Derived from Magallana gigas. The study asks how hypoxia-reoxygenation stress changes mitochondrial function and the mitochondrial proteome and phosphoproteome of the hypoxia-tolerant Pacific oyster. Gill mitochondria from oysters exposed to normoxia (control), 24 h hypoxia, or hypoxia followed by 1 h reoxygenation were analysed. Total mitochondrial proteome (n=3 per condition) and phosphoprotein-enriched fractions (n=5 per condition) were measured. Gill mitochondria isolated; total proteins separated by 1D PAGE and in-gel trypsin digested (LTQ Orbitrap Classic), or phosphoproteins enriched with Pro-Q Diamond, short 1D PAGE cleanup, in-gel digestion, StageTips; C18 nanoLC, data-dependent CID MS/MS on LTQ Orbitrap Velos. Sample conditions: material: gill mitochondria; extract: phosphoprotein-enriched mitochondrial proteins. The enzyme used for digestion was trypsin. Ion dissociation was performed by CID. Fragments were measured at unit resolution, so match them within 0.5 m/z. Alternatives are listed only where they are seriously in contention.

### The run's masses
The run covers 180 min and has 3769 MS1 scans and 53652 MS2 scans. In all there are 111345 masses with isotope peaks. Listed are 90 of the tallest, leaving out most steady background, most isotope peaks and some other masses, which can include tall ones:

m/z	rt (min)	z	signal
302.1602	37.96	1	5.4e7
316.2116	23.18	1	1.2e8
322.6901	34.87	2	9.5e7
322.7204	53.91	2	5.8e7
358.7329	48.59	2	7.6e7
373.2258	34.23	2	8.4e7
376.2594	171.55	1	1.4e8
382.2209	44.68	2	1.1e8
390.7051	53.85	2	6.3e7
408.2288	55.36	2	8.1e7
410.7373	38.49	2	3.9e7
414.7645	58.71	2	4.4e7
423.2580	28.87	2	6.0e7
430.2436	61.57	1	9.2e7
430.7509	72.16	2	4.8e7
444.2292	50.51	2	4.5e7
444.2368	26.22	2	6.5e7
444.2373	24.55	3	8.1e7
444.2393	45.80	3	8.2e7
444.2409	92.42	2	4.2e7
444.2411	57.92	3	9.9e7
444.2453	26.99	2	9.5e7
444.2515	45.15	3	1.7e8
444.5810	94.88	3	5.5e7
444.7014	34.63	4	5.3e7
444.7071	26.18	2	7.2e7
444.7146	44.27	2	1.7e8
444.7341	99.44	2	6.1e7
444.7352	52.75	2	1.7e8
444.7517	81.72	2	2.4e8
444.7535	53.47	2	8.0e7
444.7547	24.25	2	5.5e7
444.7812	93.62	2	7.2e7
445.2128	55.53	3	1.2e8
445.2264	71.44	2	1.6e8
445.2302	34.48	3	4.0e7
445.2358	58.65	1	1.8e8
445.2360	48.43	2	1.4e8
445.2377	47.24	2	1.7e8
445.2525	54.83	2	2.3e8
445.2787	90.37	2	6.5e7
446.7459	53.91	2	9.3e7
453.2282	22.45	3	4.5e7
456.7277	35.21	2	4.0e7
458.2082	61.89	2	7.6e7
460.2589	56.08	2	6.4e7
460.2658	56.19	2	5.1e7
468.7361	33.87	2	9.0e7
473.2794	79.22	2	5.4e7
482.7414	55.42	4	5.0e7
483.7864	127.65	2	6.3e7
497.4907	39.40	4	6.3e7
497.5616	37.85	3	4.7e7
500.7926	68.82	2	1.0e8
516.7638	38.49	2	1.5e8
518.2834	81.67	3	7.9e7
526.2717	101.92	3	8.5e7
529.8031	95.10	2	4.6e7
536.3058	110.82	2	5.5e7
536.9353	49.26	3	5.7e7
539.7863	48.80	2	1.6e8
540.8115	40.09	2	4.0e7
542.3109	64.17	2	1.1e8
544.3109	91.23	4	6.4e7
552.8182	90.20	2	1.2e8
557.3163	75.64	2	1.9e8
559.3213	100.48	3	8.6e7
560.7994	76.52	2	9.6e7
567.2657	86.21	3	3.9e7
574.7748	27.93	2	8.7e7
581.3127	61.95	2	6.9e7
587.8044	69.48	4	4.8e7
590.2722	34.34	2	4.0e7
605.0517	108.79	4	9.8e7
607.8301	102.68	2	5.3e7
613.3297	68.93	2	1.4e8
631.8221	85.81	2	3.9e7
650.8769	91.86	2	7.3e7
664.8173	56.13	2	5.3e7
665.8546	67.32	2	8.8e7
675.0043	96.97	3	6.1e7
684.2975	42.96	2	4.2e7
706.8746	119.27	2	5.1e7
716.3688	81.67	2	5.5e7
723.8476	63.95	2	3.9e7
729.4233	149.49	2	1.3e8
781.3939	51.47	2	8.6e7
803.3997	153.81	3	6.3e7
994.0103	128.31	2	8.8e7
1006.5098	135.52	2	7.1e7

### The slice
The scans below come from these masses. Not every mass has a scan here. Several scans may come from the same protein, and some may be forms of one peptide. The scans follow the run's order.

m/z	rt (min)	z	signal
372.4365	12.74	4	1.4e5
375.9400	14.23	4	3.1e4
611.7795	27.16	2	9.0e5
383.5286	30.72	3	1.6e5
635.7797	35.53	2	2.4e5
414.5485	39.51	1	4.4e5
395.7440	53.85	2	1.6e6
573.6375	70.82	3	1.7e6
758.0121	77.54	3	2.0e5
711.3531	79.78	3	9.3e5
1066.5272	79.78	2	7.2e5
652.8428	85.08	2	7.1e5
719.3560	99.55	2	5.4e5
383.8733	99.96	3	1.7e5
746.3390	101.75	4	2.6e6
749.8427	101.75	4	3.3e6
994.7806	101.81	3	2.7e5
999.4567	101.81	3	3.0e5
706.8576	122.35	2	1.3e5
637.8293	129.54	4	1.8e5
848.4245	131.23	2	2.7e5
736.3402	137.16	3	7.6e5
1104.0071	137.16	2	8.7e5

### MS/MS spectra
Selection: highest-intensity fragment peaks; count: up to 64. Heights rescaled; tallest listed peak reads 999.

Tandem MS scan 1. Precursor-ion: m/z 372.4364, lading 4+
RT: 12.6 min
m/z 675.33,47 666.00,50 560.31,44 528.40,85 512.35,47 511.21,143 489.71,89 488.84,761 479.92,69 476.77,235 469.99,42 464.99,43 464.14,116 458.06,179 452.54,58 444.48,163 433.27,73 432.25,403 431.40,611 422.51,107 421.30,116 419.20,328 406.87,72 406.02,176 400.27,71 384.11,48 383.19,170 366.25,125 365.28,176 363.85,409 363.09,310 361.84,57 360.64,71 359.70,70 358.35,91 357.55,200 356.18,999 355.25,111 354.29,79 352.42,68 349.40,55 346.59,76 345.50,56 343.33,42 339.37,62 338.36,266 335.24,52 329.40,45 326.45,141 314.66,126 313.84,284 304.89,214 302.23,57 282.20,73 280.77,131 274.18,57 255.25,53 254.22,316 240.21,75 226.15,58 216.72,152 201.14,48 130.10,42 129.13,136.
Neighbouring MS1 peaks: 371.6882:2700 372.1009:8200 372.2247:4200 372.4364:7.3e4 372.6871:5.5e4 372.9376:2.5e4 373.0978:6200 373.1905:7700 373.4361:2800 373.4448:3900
Labelled peaks: y2 at 335.24; y3^2+ at 216.72; y4 at 560.31; y4^2+ at 280.77; y5 at 675.33; y5^2+ at 338.36; y6^2+ at 431.40; y7^2+ at 488.84; y7^3+ at 326.45; y10^2+ at 666.00; y10^3+ at 444.48; b2 at 254.22; b3 at 383.19; b4 at 511.21; b5^2+ at 313.84; b7^2+ at 464.14; b8^2+ at 528.40; b3-H2O at 365.28; b5-H2O^2+ at 304.89; a1 at 129.13; a3 at 355.25; b3 isotope at 384.11; b4 isotope at 512.35
Proposed peptide: RPEKDWDKPC[+57.0215]R (99%)
Protein: Putative sodium/potassium-transporting ATPase subunit beta-2 (CGI_10028508, K1R7J6, Magallana gigas)

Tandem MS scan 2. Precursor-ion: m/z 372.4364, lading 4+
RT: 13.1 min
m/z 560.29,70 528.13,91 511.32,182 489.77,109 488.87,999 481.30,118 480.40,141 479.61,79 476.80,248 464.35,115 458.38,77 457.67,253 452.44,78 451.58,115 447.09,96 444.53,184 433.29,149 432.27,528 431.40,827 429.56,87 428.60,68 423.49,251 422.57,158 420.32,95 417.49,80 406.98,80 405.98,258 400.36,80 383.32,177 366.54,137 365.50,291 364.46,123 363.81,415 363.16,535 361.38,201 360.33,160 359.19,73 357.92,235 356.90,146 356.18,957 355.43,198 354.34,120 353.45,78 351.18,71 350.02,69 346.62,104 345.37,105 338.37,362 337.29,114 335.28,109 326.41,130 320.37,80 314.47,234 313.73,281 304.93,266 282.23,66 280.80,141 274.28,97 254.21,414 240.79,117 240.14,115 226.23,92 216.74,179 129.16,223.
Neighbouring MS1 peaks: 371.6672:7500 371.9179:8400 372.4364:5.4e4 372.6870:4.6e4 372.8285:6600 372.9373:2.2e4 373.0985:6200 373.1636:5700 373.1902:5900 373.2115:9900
Same precursor as scan 1. The peaks in common include that scan's b4, b5^2+, b7^2+, y2, y4, y5^2+, y6^2+ and y7^2+.
Labelled peaks: y2 at 335.28; y4 at 560.29; y5^2+ at 338.37; y6^2+ at 431.40; y7^2+ at 488.87; b2 at 254.21; b3 at 383.32; b4 at 511.32; b5^2+ at 313.73; b7^2+ at 464.35; a1 at 129.16
Proposed peptide: RPEKDWDKPC[+57.0215]R (99%)
Protein: Putative sodium/potassium-transporting ATPase subunit beta-2 (CGI_10028508, K1R7J6, Magallana gigas)

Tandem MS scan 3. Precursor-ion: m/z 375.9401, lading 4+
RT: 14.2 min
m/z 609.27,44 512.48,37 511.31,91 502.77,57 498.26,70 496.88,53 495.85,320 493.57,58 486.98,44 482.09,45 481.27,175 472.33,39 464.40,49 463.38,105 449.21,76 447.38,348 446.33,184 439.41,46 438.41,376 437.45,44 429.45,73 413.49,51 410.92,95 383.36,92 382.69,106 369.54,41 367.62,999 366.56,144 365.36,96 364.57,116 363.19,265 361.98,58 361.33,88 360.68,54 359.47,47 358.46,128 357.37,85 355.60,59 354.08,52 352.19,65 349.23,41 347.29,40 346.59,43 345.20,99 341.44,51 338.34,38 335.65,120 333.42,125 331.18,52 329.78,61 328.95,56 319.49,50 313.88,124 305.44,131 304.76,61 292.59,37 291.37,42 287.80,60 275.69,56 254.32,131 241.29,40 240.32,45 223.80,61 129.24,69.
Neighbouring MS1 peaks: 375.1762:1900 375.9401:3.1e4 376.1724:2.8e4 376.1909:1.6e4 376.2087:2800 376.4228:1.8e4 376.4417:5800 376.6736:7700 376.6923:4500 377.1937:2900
Compared with scan 1, this peptide measures about 14.01 Da heavier. Shared peaks include that scan's b2, b3, b4 and b5^2+. Moved by the same mass, divided by the ion's charge: that scan's y2 to 349.23, y5^2+ to 345.20, y6^2+ to 438.41, y7^2+ to 495.85.
Labelled peaks: y2 at 349.23; y3 at 446.33; y5^2+ at 345.20; y6^2+ at 438.41; y7^2+ at 495.85; b2 at 254.32; b3 at 383.36; b4 at 511.31; b5^2+ at 313.88; a1 at 129.24; b4 isotope at 512.48
Proposed peptide: RPEKDWDKPC[+71.0371]R (75%)
Protein: Putative sodium/potassium-transporting ATPase subunit beta-2 (CGI_10028508, K1R7J6, Magallana gigas), if the peptide is right

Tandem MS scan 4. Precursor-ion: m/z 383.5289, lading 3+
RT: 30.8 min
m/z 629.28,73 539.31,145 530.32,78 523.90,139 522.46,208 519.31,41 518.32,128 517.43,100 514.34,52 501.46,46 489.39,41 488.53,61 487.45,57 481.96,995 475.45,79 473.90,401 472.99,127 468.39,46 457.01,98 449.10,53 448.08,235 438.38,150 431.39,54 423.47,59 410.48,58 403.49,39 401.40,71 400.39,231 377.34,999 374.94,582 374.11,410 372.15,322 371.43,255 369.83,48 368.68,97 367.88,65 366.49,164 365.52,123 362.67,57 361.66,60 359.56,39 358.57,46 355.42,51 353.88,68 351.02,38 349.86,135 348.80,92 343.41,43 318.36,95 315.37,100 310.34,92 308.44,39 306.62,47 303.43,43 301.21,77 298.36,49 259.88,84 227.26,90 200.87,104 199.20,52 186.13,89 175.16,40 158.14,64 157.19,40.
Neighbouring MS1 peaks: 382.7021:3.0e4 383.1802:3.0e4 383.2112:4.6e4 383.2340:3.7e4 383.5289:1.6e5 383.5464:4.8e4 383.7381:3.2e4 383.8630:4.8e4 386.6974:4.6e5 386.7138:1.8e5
Labelled peaks: no ion series assigned
Proposed peptide: no reliable match

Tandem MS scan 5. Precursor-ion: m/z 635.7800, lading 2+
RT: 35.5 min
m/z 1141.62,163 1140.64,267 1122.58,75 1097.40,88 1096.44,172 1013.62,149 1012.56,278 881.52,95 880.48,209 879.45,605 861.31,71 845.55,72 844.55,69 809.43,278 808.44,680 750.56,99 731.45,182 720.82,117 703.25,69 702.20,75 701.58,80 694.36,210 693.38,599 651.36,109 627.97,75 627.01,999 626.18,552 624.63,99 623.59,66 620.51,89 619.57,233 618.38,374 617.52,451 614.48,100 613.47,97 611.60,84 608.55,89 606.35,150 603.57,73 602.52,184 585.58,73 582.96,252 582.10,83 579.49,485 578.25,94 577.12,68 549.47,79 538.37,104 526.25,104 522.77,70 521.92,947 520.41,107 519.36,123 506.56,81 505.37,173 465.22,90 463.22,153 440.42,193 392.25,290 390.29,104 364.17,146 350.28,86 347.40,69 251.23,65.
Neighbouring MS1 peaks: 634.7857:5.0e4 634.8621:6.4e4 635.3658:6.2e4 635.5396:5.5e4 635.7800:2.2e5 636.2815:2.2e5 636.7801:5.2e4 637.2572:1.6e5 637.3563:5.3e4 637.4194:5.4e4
Labelled peaks: y4 at 505.37; y5 at 606.35; y6 at 693.38; y6^2+ at 347.40; y7 at 808.44; y8 at 879.45; y8^2+ at 440.42; y9^2+ at 521.92; y10^2+ at 579.49; b3 at 392.25; b4 at 463.22; b5 at 578.25; b10 at 1096.44; y8-H2O at 861.31; a3 at 364.17; prec-H2O^2+ at 627.01; y6 isotope at 694.36; y7 isotope at 809.43; y8 isotope at 880.48; b10 isotope at 1097.40
Proposed peptide: [+42.0106]-ADYADSTSKDR (99%)
Protein: 2'-phosphotransferase (A0A8W8IBP8, Magallana gigas)

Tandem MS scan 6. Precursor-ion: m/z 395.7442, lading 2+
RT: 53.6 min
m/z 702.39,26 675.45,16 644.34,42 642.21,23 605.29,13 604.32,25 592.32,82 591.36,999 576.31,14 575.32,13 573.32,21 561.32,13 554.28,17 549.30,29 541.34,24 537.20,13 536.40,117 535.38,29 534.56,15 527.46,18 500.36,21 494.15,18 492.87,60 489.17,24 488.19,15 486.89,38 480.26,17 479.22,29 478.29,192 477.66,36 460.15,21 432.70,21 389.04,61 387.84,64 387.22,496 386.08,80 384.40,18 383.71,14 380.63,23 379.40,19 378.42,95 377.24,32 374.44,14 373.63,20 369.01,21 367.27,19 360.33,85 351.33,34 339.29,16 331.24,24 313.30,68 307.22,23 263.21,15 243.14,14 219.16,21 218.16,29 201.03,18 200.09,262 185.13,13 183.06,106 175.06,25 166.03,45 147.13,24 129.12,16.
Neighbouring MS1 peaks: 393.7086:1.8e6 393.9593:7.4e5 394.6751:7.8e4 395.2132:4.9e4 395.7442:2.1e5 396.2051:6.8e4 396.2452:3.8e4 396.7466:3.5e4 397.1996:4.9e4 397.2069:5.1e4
Labelled peaks: y1 at 147.13; y2 at 218.16; y3 at 331.24; y4 at 478.29; y5 at 591.36; y6^2+ at 360.33; b2 at 200.09; b4 at 460.15; b5 at 573.32; b6 at 644.34; y6-NH3 at 702.39; b2-NH3 at 183.06; prec-H2O^2+ at 387.22; y4 isotope at 479.22; y5 isotope at 592.32
Proposed peptide: AQLFLAK (99%)
Protein: Uncharacterized protein (A0A8W8KZA3, Magallana gigas)

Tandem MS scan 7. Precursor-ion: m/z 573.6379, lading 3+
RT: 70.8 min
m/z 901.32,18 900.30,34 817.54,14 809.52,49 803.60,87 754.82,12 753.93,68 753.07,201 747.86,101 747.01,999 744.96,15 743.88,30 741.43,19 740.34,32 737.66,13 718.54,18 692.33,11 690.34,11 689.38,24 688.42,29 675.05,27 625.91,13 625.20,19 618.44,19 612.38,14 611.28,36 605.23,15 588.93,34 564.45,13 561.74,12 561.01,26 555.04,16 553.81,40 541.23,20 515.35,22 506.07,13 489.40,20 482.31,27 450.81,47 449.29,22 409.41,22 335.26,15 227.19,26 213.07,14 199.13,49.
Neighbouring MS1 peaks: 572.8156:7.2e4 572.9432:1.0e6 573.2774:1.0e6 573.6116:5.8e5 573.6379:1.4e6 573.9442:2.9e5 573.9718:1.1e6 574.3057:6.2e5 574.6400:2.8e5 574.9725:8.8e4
Labelled peaks: y12^2+ at 747.01; y13^2+ at 803.60; b2 at 227.19; a2 at 199.13
Proposed peptide: LLDETIDTEIC[+57.0215]RLK (70%)
Protein: C-terminal of Roc (COR) domain-containing protein (A0A8W8NS88, Magallana gigas), if the peptide is right

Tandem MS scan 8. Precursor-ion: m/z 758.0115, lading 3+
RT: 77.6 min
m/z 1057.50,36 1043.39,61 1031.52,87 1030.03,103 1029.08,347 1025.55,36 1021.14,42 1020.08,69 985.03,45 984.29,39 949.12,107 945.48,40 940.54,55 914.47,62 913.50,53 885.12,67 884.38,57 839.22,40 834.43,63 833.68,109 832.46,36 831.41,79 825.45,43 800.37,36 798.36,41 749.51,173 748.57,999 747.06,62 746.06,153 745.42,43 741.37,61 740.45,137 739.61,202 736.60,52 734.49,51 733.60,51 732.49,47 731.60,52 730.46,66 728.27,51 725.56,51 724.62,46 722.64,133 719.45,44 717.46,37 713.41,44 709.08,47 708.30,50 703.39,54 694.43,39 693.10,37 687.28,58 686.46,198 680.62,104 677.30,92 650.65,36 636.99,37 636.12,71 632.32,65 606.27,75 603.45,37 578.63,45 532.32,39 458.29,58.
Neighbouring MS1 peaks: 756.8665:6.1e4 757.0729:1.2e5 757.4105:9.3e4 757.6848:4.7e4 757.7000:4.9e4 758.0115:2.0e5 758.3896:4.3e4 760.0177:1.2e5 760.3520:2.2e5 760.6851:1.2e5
Labelled peaks: y5 at 606.27; y6 at 677.30; y16^2+ at 949.12; y17^2+ at 1029.08; y17^3+ at 686.46; b14^2+ or y14^2+ at 833.68
Proposed peptide: TLC[+57.0215]ETFDNVQKEEASSQER via the M+1 peak (65%); or TLC[+57.0215]ETFDN[+0.9840]VQKEEASSQER (10%); or TLC[+57.0215]ETFDNVQ[+0.9840]KEEASSQER (5%)
A deamidated peptide is hard to tell from a heavier isotope of the unmodified one.
Protein: Cytochrome P450 1A1 (CGI_10005590, K1QTS3, Magallana gigas)

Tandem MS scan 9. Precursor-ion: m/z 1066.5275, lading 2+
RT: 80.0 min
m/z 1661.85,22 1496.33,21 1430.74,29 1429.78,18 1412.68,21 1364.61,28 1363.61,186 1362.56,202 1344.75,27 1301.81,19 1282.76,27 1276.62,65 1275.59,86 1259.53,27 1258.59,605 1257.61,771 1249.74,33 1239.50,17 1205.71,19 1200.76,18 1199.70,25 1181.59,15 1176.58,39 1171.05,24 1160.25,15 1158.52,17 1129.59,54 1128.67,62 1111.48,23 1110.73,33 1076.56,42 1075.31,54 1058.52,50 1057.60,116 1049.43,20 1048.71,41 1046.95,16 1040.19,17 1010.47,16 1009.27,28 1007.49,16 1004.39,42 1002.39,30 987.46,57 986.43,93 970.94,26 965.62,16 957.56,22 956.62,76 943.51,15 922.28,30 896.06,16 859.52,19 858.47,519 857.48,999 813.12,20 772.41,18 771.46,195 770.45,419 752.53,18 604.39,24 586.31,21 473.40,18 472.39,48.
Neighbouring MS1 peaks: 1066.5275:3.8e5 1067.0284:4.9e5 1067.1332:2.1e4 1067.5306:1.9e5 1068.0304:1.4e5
Labelled peaks: y4 at 472.39; y7 at 770.45; y8 at 857.48; y9 at 956.62; y11 at 1128.67; y12 at 1199.70; b7 at 604.39; b11 at 1004.39; b13 at 1176.58; b14 at 1275.59; b15 at 1362.56; y11-H2O at 1110.73; y13-H2O at 1282.76; y14-NH3 at 1412.68; b11-H2O at 986.43; b13-H2O at 1158.52; b14-H2O at 1257.61; b15-H2O at 1344.75; y4 isotope at 473.40; y7 isotope at 771.46; y8 isotope at 858.47; y9 isotope at 957.56; y11 isotope at 1129.59; y12 isotope at 1200.76; b14-H2O isotope at 1258.59; b14 isotope at 1276.62; b15 isotope at 1363.61
Proposed peptide: [+42.0106]-ASSASTGVETAATVSPSNPSLR (99%)
Protein: Putative sodium/potassium-transporting ATPase subunit beta-2 (CGI_10028508, K1R7J6, Magallana gigas)

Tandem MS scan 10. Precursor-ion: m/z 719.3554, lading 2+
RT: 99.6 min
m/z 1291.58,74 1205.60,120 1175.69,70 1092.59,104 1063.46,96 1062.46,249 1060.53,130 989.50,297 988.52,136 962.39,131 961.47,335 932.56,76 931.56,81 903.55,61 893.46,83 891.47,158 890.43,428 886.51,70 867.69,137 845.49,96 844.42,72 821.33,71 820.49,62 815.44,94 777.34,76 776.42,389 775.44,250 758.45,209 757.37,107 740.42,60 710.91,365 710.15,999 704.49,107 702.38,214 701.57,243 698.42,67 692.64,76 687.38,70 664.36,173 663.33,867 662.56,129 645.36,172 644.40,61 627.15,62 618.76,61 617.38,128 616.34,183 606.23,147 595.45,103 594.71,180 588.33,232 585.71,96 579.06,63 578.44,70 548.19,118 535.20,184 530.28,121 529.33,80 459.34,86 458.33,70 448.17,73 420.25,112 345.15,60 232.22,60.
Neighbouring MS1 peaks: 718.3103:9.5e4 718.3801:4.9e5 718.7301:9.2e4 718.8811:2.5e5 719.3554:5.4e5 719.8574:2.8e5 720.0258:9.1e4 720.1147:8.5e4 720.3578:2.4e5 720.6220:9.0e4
Labelled peaks: y3 at 420.25; y4 at 535.20; y5 at 606.23; y6 at 663.33; y7 at 776.42; y8 at 890.43; y9 at 961.47; y10 at 1062.46; y11 at 1175.69; b5 at 548.19; b7 at 775.44; b9 at 903.55; b12 at 1291.58; b4-H2O at 459.34; b5-H2O at 530.28; b6-H2O at 644.40; b7-H2O at 757.37; b8-NH3 at 815.44; b9-NH3 at 886.51; y11^2+ or y5-H2O at 588.33; b6-NH3 or y6-H2O at 645.36; b7-NH3 or y7-H2O at 758.45; prec-H2O^2+ at 710.15; y6 isotope at 664.36; y7 isotope at 777.34; y8 isotope at 891.47; y9 isotope at 962.39; y10 isotope at 1063.46
Proposed peptide: FDLTANLGADC[+71.0371]VK (75%)
Protein: Putative sodium/potassium-transporting ATPase subunit beta-2 (CGI_10028508, K1R7J6, Magallana gigas), if the peptide is right

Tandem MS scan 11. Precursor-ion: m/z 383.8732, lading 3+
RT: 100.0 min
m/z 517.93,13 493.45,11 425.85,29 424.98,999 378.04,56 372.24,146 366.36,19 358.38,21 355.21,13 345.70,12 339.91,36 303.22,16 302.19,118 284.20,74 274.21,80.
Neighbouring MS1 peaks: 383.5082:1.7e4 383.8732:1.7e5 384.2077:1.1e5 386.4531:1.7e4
Labelled peaks: y7^2+ at 424.98; b2 at 302.19; prec-H2O^3+ at 378.04
Proposed peptide: DWAVIDKFR (90%)
Protein: Uncharacterized protein (CGI_10026014, K1QTQ7, Magallana gigas)

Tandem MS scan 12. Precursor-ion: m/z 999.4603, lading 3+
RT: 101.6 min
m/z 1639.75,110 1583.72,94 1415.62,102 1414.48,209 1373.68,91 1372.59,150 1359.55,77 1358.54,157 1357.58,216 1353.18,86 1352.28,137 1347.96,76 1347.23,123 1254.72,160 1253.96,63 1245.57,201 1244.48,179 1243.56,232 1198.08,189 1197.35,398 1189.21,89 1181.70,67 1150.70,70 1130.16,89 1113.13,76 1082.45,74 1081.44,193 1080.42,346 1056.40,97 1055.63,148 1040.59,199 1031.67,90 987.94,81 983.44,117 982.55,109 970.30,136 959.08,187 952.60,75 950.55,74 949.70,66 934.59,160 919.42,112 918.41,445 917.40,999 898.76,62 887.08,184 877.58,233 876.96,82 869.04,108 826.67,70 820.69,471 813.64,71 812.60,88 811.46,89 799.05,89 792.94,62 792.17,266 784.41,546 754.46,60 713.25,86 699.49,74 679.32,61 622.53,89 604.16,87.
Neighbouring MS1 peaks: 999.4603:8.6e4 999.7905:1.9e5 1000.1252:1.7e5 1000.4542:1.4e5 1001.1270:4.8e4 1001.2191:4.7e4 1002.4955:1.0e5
Labelled peaks: y8 at 917.40; y9 at 1080.42; y10 at 1243.56; y11 at 1372.59; y13^2+ at 792.17; y14 at 1639.75; y14^2+ at 820.69; y15^2+ at 876.96; y18^2+ at 1055.63; y19^2+ at 1113.13; y21^2+ at 1197.35; y22^2+ at 1253.96; y24^2+ at 1347.23; b5 at 604.16; b12 at 1357.58; b12^2+ at 679.32; b13 at 1414.48; b16^2+ at 877.58; b17^2+ at 959.08; b18^2+ at 1040.59; b21^2+ at 1181.70; b24^2+ at 1352.28; y14-H2O^2+ at 811.46; y17-H2O^2+ at 982.55; y8 isotope at 918.41; y9 isotope at 1081.44; b12 isotope at 1358.54; y11 isotope at 1373.68; b13 isotope at 1415.62
Proposed peptide: C[+57.0215]E[+14.0157]GENPADKDNIGPIEYYPQGGFHFK (75%); or C[+57.0215]EGE[+14.0157]NPADKDNIGPIEYYPQGGFHFK (10%)
Positional isomers that this scan does not fully resolve.
Protein: Putative sodium/potassium-transporting ATPase subunit beta-2 (CGI_10028508, K1R7J6, Magallana gigas)

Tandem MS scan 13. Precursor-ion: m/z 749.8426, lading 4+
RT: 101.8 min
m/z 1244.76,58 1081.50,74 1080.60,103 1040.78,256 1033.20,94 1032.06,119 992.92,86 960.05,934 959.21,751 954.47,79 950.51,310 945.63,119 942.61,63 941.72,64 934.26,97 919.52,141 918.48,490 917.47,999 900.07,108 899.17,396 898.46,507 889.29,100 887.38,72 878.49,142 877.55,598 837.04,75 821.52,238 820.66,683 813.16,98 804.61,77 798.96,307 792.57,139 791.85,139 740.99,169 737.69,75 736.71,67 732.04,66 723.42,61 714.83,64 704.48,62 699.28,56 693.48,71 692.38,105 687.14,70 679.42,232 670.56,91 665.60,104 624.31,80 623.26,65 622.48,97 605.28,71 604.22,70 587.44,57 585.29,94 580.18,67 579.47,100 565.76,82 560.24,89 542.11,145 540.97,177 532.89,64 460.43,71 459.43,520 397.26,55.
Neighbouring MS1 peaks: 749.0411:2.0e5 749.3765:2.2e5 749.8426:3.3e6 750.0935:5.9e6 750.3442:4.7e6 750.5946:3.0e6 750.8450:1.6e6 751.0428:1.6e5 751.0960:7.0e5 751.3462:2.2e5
Labelled peaks: y6 at 692.38; y8 at 917.47; y8^2+ at 459.43; y9 at 1080.60; y9^2+ at 540.97; y10^2+ at 622.48; y13^2+ at 791.85; y15^3+ at 585.29; y16^2+ at 934.26; b5 at 604.22; b8 at 887.38; b10^2+ at 565.76; b12^2+ at 679.42; b15^2+ at 813.16; b17^2+ at 959.21; b18^2+ at 1040.78; y4-H2O at 560.24; y14^2+ or y7 at 820.66; y8 isotope at 918.48; y9 isotope at 1081.50
Proposed peptide: C[+57.0215]EGE[+14.0157]NPADKDNIGPIEYYPQGGFHFK (35%); or C[+57.0215]E[+14.0157]GENPADKDNIGPIEYYPQGGFHFK (35%); or C[+57.0215]EGENPAD[+14.0157]KDNIGPIEYYPQGGFHFK (10%)
Positional isomers that this scan does not fully resolve.
Protein: Putative sodium/potassium-transporting ATPase subunit beta-2 (CGI_10028508, K1R7J6, Magallana gigas)

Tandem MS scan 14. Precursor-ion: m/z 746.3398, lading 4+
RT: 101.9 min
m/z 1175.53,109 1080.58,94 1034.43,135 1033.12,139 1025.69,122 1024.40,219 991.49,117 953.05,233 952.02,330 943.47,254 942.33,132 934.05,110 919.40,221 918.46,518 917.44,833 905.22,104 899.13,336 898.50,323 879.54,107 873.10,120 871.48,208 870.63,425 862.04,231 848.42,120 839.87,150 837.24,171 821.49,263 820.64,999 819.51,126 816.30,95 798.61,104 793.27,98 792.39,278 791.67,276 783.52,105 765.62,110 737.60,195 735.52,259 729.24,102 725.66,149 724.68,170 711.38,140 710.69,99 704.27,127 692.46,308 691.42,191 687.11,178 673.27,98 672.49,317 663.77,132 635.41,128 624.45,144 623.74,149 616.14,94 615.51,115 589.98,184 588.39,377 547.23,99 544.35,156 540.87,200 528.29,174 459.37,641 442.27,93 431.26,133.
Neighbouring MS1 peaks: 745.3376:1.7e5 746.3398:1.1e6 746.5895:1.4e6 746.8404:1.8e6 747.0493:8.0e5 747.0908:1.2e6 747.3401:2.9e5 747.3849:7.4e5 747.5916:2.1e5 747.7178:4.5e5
Labelled peaks: y3 at 431.26; y5 at 635.41; y6 at 692.46; y8 at 917.44; y8^2+ at 459.37; y9 at 1080.58; y16^2+ at 934.05; y17^2+ at 991.49; y24^3+ at 898.50; b12^2+ at 672.49; b16^2+ at 870.63; b17^2+ at 952.02; b6 or y11^2+ at 687.11; y14^2+ or y7 at 820.64; y8 isotope at 918.46
Proposed peptide: C[+57.0215]EGENPADKDNIGPIEYYPQGGFHFK (99%)
Protein: Putative sodium/potassium-transporting ATPase subunit beta-2 (CGI_10028508, K1R7J6, Magallana gigas)

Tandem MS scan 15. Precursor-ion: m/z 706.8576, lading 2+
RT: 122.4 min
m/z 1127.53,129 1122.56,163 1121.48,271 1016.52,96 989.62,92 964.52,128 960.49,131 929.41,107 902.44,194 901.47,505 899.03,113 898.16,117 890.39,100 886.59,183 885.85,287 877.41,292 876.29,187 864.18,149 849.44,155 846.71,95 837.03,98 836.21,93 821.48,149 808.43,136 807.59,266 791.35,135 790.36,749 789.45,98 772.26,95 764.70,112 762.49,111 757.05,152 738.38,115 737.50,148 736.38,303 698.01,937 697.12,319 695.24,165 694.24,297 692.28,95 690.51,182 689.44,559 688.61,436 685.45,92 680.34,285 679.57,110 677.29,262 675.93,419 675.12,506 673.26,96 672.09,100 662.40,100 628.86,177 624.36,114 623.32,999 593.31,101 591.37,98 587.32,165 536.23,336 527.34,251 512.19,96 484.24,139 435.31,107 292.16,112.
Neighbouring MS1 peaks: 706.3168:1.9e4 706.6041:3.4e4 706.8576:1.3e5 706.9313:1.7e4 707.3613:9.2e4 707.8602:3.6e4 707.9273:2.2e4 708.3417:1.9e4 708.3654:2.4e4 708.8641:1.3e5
Labelled peaks: y3 at 435.31; y4 at 536.23; y5 at 623.32; y6 at 736.38; y7 at 849.44; y8 at 964.52; y9 at 1127.53; y10^2+ at 628.86; b6 at 677.29; b7 at 790.36; b8 at 877.41; b9-H2O at 960.49; prec-H2O^2+ at 698.01; y5 isotope at 624.36; y6 isotope at 737.50; b7 isotope at 791.35
Proposed peptide: GVEYDLLSTLM[+15.9949]R (99%)
Protein: Uncharacterized protein (A0A8W8KZA3, Magallana gigas)

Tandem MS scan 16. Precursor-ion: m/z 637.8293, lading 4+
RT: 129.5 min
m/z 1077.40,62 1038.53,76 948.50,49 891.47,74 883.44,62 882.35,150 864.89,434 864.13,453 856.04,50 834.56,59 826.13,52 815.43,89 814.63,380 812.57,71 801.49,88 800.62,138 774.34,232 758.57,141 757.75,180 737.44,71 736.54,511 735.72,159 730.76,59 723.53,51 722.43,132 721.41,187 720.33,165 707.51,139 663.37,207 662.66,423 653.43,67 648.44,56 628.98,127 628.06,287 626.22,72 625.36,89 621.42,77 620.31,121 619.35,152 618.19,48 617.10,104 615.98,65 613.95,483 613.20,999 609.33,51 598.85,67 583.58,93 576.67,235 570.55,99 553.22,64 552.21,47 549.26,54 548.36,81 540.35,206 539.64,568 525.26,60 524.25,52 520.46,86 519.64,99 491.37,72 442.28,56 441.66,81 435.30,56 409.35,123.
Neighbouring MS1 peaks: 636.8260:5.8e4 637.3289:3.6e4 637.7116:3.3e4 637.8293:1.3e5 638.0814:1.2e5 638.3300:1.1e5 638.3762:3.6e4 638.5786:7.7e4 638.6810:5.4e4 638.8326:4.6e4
Labelled peaks: y10^3+ at 409.35; y11^2+ at 663.37; y12^2+ at 736.54; y14^3+ at 583.58; y19^3+ at 774.34; b5 at 617.10; b8 at 948.50; b9 at 1077.40; b12^2+ at 735.72; b9^2+ or y9^2+ at 539.64; y10^2+ or b10^2+ at 613.20; y7 or b15^2+ at 882.35; b5 isotope at 618.19
Proposed peptide: LDMKEPSFEFVFPVPYHPIQK (99%)
Protein: Large ribosomal subunit protein mL38 (A0A8W8N0Q6, Magallana gigas)

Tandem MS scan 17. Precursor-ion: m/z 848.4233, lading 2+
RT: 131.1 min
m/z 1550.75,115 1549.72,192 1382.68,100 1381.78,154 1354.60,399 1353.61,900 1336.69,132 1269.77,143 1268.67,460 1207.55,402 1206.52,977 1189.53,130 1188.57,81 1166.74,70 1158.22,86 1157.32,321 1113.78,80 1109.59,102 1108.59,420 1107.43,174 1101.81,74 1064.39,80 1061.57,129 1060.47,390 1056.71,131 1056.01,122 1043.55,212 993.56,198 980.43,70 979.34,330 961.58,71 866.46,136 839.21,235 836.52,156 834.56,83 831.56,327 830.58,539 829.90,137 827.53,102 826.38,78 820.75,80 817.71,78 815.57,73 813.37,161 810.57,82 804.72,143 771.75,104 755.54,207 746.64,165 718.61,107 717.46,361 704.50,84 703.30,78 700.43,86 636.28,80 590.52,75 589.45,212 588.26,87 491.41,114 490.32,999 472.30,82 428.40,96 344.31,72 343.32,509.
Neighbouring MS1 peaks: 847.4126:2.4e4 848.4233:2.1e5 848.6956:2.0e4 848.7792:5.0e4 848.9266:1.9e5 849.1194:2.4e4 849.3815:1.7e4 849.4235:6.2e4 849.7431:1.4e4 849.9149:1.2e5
Labelled peaks: y3 at 343.32; y4 at 490.32; y5 at 589.45; y6 at 717.46; y7 at 830.58; y8 at 993.56; y9 at 1108.59; y10 at 1268.67; y11 at 1381.78; y12^2+ at 755.54; b5 at 588.26; b6 at 703.30; b7 at 866.46; b8 at 979.34; b9 at 1107.43; b10 at 1206.52; b11 at 1353.61; b13 at 1549.72; y4-H2O at 472.30; y6-NH3 at 700.43; b8-H2O at 961.58; b10-H2O at 1188.57; b10-NH3 at 1189.53; b11-NH3 at 1336.69; y4 isotope at 491.41; y5 isotope at 590.52; y6 isotope at 718.61; y7 isotope at 831.56; b8 isotope at 980.43; y9 isotope at 1109.59; b10 isotope at 1207.55; y10 isotope at 1269.77; b11 isotope at 1354.60; y11 isotope at 1382.68; b13 isotope at 1550.75
Proposed peptide: GEQLC[+57.0215]DYLQVFPVK (99%)
Protein: Large ribosomal subunit protein mL38 (A0A8W8N0Q6, Magallana gigas)

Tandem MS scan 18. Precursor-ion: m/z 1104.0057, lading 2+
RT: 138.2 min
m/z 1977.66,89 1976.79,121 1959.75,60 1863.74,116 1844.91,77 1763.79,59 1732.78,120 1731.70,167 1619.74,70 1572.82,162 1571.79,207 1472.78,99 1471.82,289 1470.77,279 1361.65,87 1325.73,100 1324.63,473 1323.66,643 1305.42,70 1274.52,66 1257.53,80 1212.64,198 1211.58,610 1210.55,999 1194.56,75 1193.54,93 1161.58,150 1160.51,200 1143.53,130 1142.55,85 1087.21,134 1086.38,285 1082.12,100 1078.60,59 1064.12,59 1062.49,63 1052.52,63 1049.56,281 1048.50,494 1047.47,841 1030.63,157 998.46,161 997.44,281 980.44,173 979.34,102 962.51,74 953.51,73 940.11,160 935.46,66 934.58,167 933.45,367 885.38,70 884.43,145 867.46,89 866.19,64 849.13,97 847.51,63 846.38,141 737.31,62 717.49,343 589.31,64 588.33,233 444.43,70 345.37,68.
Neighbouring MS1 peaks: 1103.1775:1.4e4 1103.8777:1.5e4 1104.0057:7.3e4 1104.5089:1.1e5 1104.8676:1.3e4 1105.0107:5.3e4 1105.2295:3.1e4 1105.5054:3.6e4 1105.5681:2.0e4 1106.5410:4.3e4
Labelled peaks: y3 at 345.37; y4 at 444.43; y6 at 588.33; y7 at 717.49; y8 at 846.38; y9 at 933.45; y10 at 1047.47; y11 at 1210.55; y12 at 1323.66; y13 at 1470.77; y14 at 1571.79; y15 at 1731.70; y16^2+ at 940.11; b6 at 737.31; b7 at 884.43; b8 at 997.44; b9 at 1160.51; b10 at 1274.52; b11 at 1361.65; b13 at 1619.74; b15 at 1763.79; y11-NH3 at 1193.54; y17-NH3 at 1976.79; b7-NH3 at 867.46; b8-H2O at 979.34; b8-NH3 at 980.44; b9-H2O at 1142.55; b9-NH3 at 1143.53; b10-NH3 at 1257.53; b16-H2O at 1844.91; y6 isotope at 589.31; y8 isotope at 847.51; b7 isotope at 885.38; y9 isotope at 934.58; b8 isotope at 998.46; y10 isotope at 1048.50; b9 isotope at 1161.58; y11-NH3 isotope at 1194.56; y11 isotope at 1211.58; y12 isotope at 1324.63; y13 isotope at 1471.82; y14 isotope at 1572.82; y15 isotope at 1732.78; y17-NH3 isotope at 1977.66
Proposed peptide: VNDFC[+57.0215]TFLYNSEEGSVLGR (99%)
Protein: Putative sodium/potassium-transporting ATPase subunit beta-2 (CGI_10028508, K1R7J6, Magallana gigas)

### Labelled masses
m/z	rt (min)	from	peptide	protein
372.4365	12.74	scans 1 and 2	RPEKDWDKPC[+57.0215]R	Putative sodium/potassium-transporting ATPase subunit beta-2 (K1R7J6)
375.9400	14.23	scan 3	RPEKDWDKPC[+71.0371]R (uncertain)	Putative sodium/potassium-transporting ATPase subunit beta-2 (K1R7J6), if the peptide is right
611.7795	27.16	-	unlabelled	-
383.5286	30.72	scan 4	unlabelled	-
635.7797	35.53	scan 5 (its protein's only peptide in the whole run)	[+42.0106]-ADYADSTSKDR	2'-phosphotransferase (A0A8W8IBP8) (rests on one peptide)
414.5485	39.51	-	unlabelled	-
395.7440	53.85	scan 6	AQLFLAK	Uncharacterized protein (A0A8W8KZA3)
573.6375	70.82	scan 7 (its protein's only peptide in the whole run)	LLDETIDTEIC[+57.0215]RLK (uncertain)	C-terminal of Roc (COR) domain-containing protein (A0A8W8NS88), if the peptide is right (rests on one peptide)
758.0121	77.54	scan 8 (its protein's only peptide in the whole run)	TLC[+57.0215]ETFDNVQKEEASSQER via the M+1 peak (uncertain)	Cytochrome P450 1A1 (K1QTS3) (rests on one peptide)
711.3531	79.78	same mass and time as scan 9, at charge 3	[+42.0106]-ASSASTGVETAATVSPSNPSLR	Putative sodium/potassium-transporting ATPase subunit beta-2 (K1R7J6)
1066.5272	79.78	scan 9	[+42.0106]-ASSASTGVETAATVSPSNPSLR	Putative sodium/potassium-transporting ATPase subunit beta-2 (K1R7J6)
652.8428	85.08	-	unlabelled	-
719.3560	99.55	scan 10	FDLTANLGADC[+71.0371]VK (uncertain)	Putative sodium/potassium-transporting ATPase subunit beta-2 (K1R7J6), if the peptide is right
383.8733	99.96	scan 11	DWAVIDKFR	Uncharacterized protein (K1QTQ7)
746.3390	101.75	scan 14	C[+57.0215]EGENPADKDNIGPIEYYPQGGFHFK	Putative sodium/potassium-transporting ATPase subunit beta-2 (K1R7J6)
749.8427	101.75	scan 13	C[+57.0215]EGE[+14.0157]NPADKDNIGPIEYYPQGGFHFK (site uncertain)	Putative sodium/potassium-transporting ATPase subunit beta-2 (K1R7J6)
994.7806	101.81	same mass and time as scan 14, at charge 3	C[+57.0215]EGENPADKDNIGPIEYYPQGGFHFK	Putative sodium/potassium-transporting ATPase subunit beta-2 (K1R7J6)
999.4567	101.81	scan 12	C[+57.0215]E[+14.0157]GENPADKDNIGPIEYYPQGGFHFK (site uncertain)	Putative sodium/potassium-transporting ATPase subunit beta-2 (K1R7J6)
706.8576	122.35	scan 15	GVEYDLLSTLM[+15.9949]R	Uncharacterized protein (A0A8W8KZA3)
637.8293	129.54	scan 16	LDMKEPSFEFVFPVPYHPIQK	Large ribosomal subunit protein mL38 (A0A8W8N0Q6)
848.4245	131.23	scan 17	GEQLC[+57.0215]DYLQVFPVK	Large ribosomal subunit protein mL38 (A0A8W8N0Q6)
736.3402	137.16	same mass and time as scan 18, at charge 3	VNDFC[+57.0215]TFLYNSEEGSVLGR	Putative sodium/potassium-transporting ATPase subunit beta-2 (K1R7J6)
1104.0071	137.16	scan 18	VNDFC[+57.0215]TFLYNSEEGSVLGR	Putative sodium/potassium-transporting ATPase subunit beta-2 (K1R7J6)

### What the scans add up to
- Scans 1, 2, 9, 12, 13, 14 and 18: 4 peptides of Putative sodium/potassium-transporting ATPase subunit beta-2 (CGI_10028508, K1R7J6, Magallana gigas). These scans cover residues 2-23, 26-44, 158-168 and 231-256 of its 313 residues. Scans 3 and 10 may belong here too.
- Scans 6 and 15: 2 peptides of Uncharacterized protein (A0A8W8KZA3, Magallana gigas). These scans cover residues 118-129 and 285-291 of its 440 residues.
- Scans 16 and 17: 2 peptides of Large ribosomal subunit protein mL38 (A0A8W8N0Q6, Magallana gigas). These scans cover residues 182-195 and 269-289 of its 365 residues.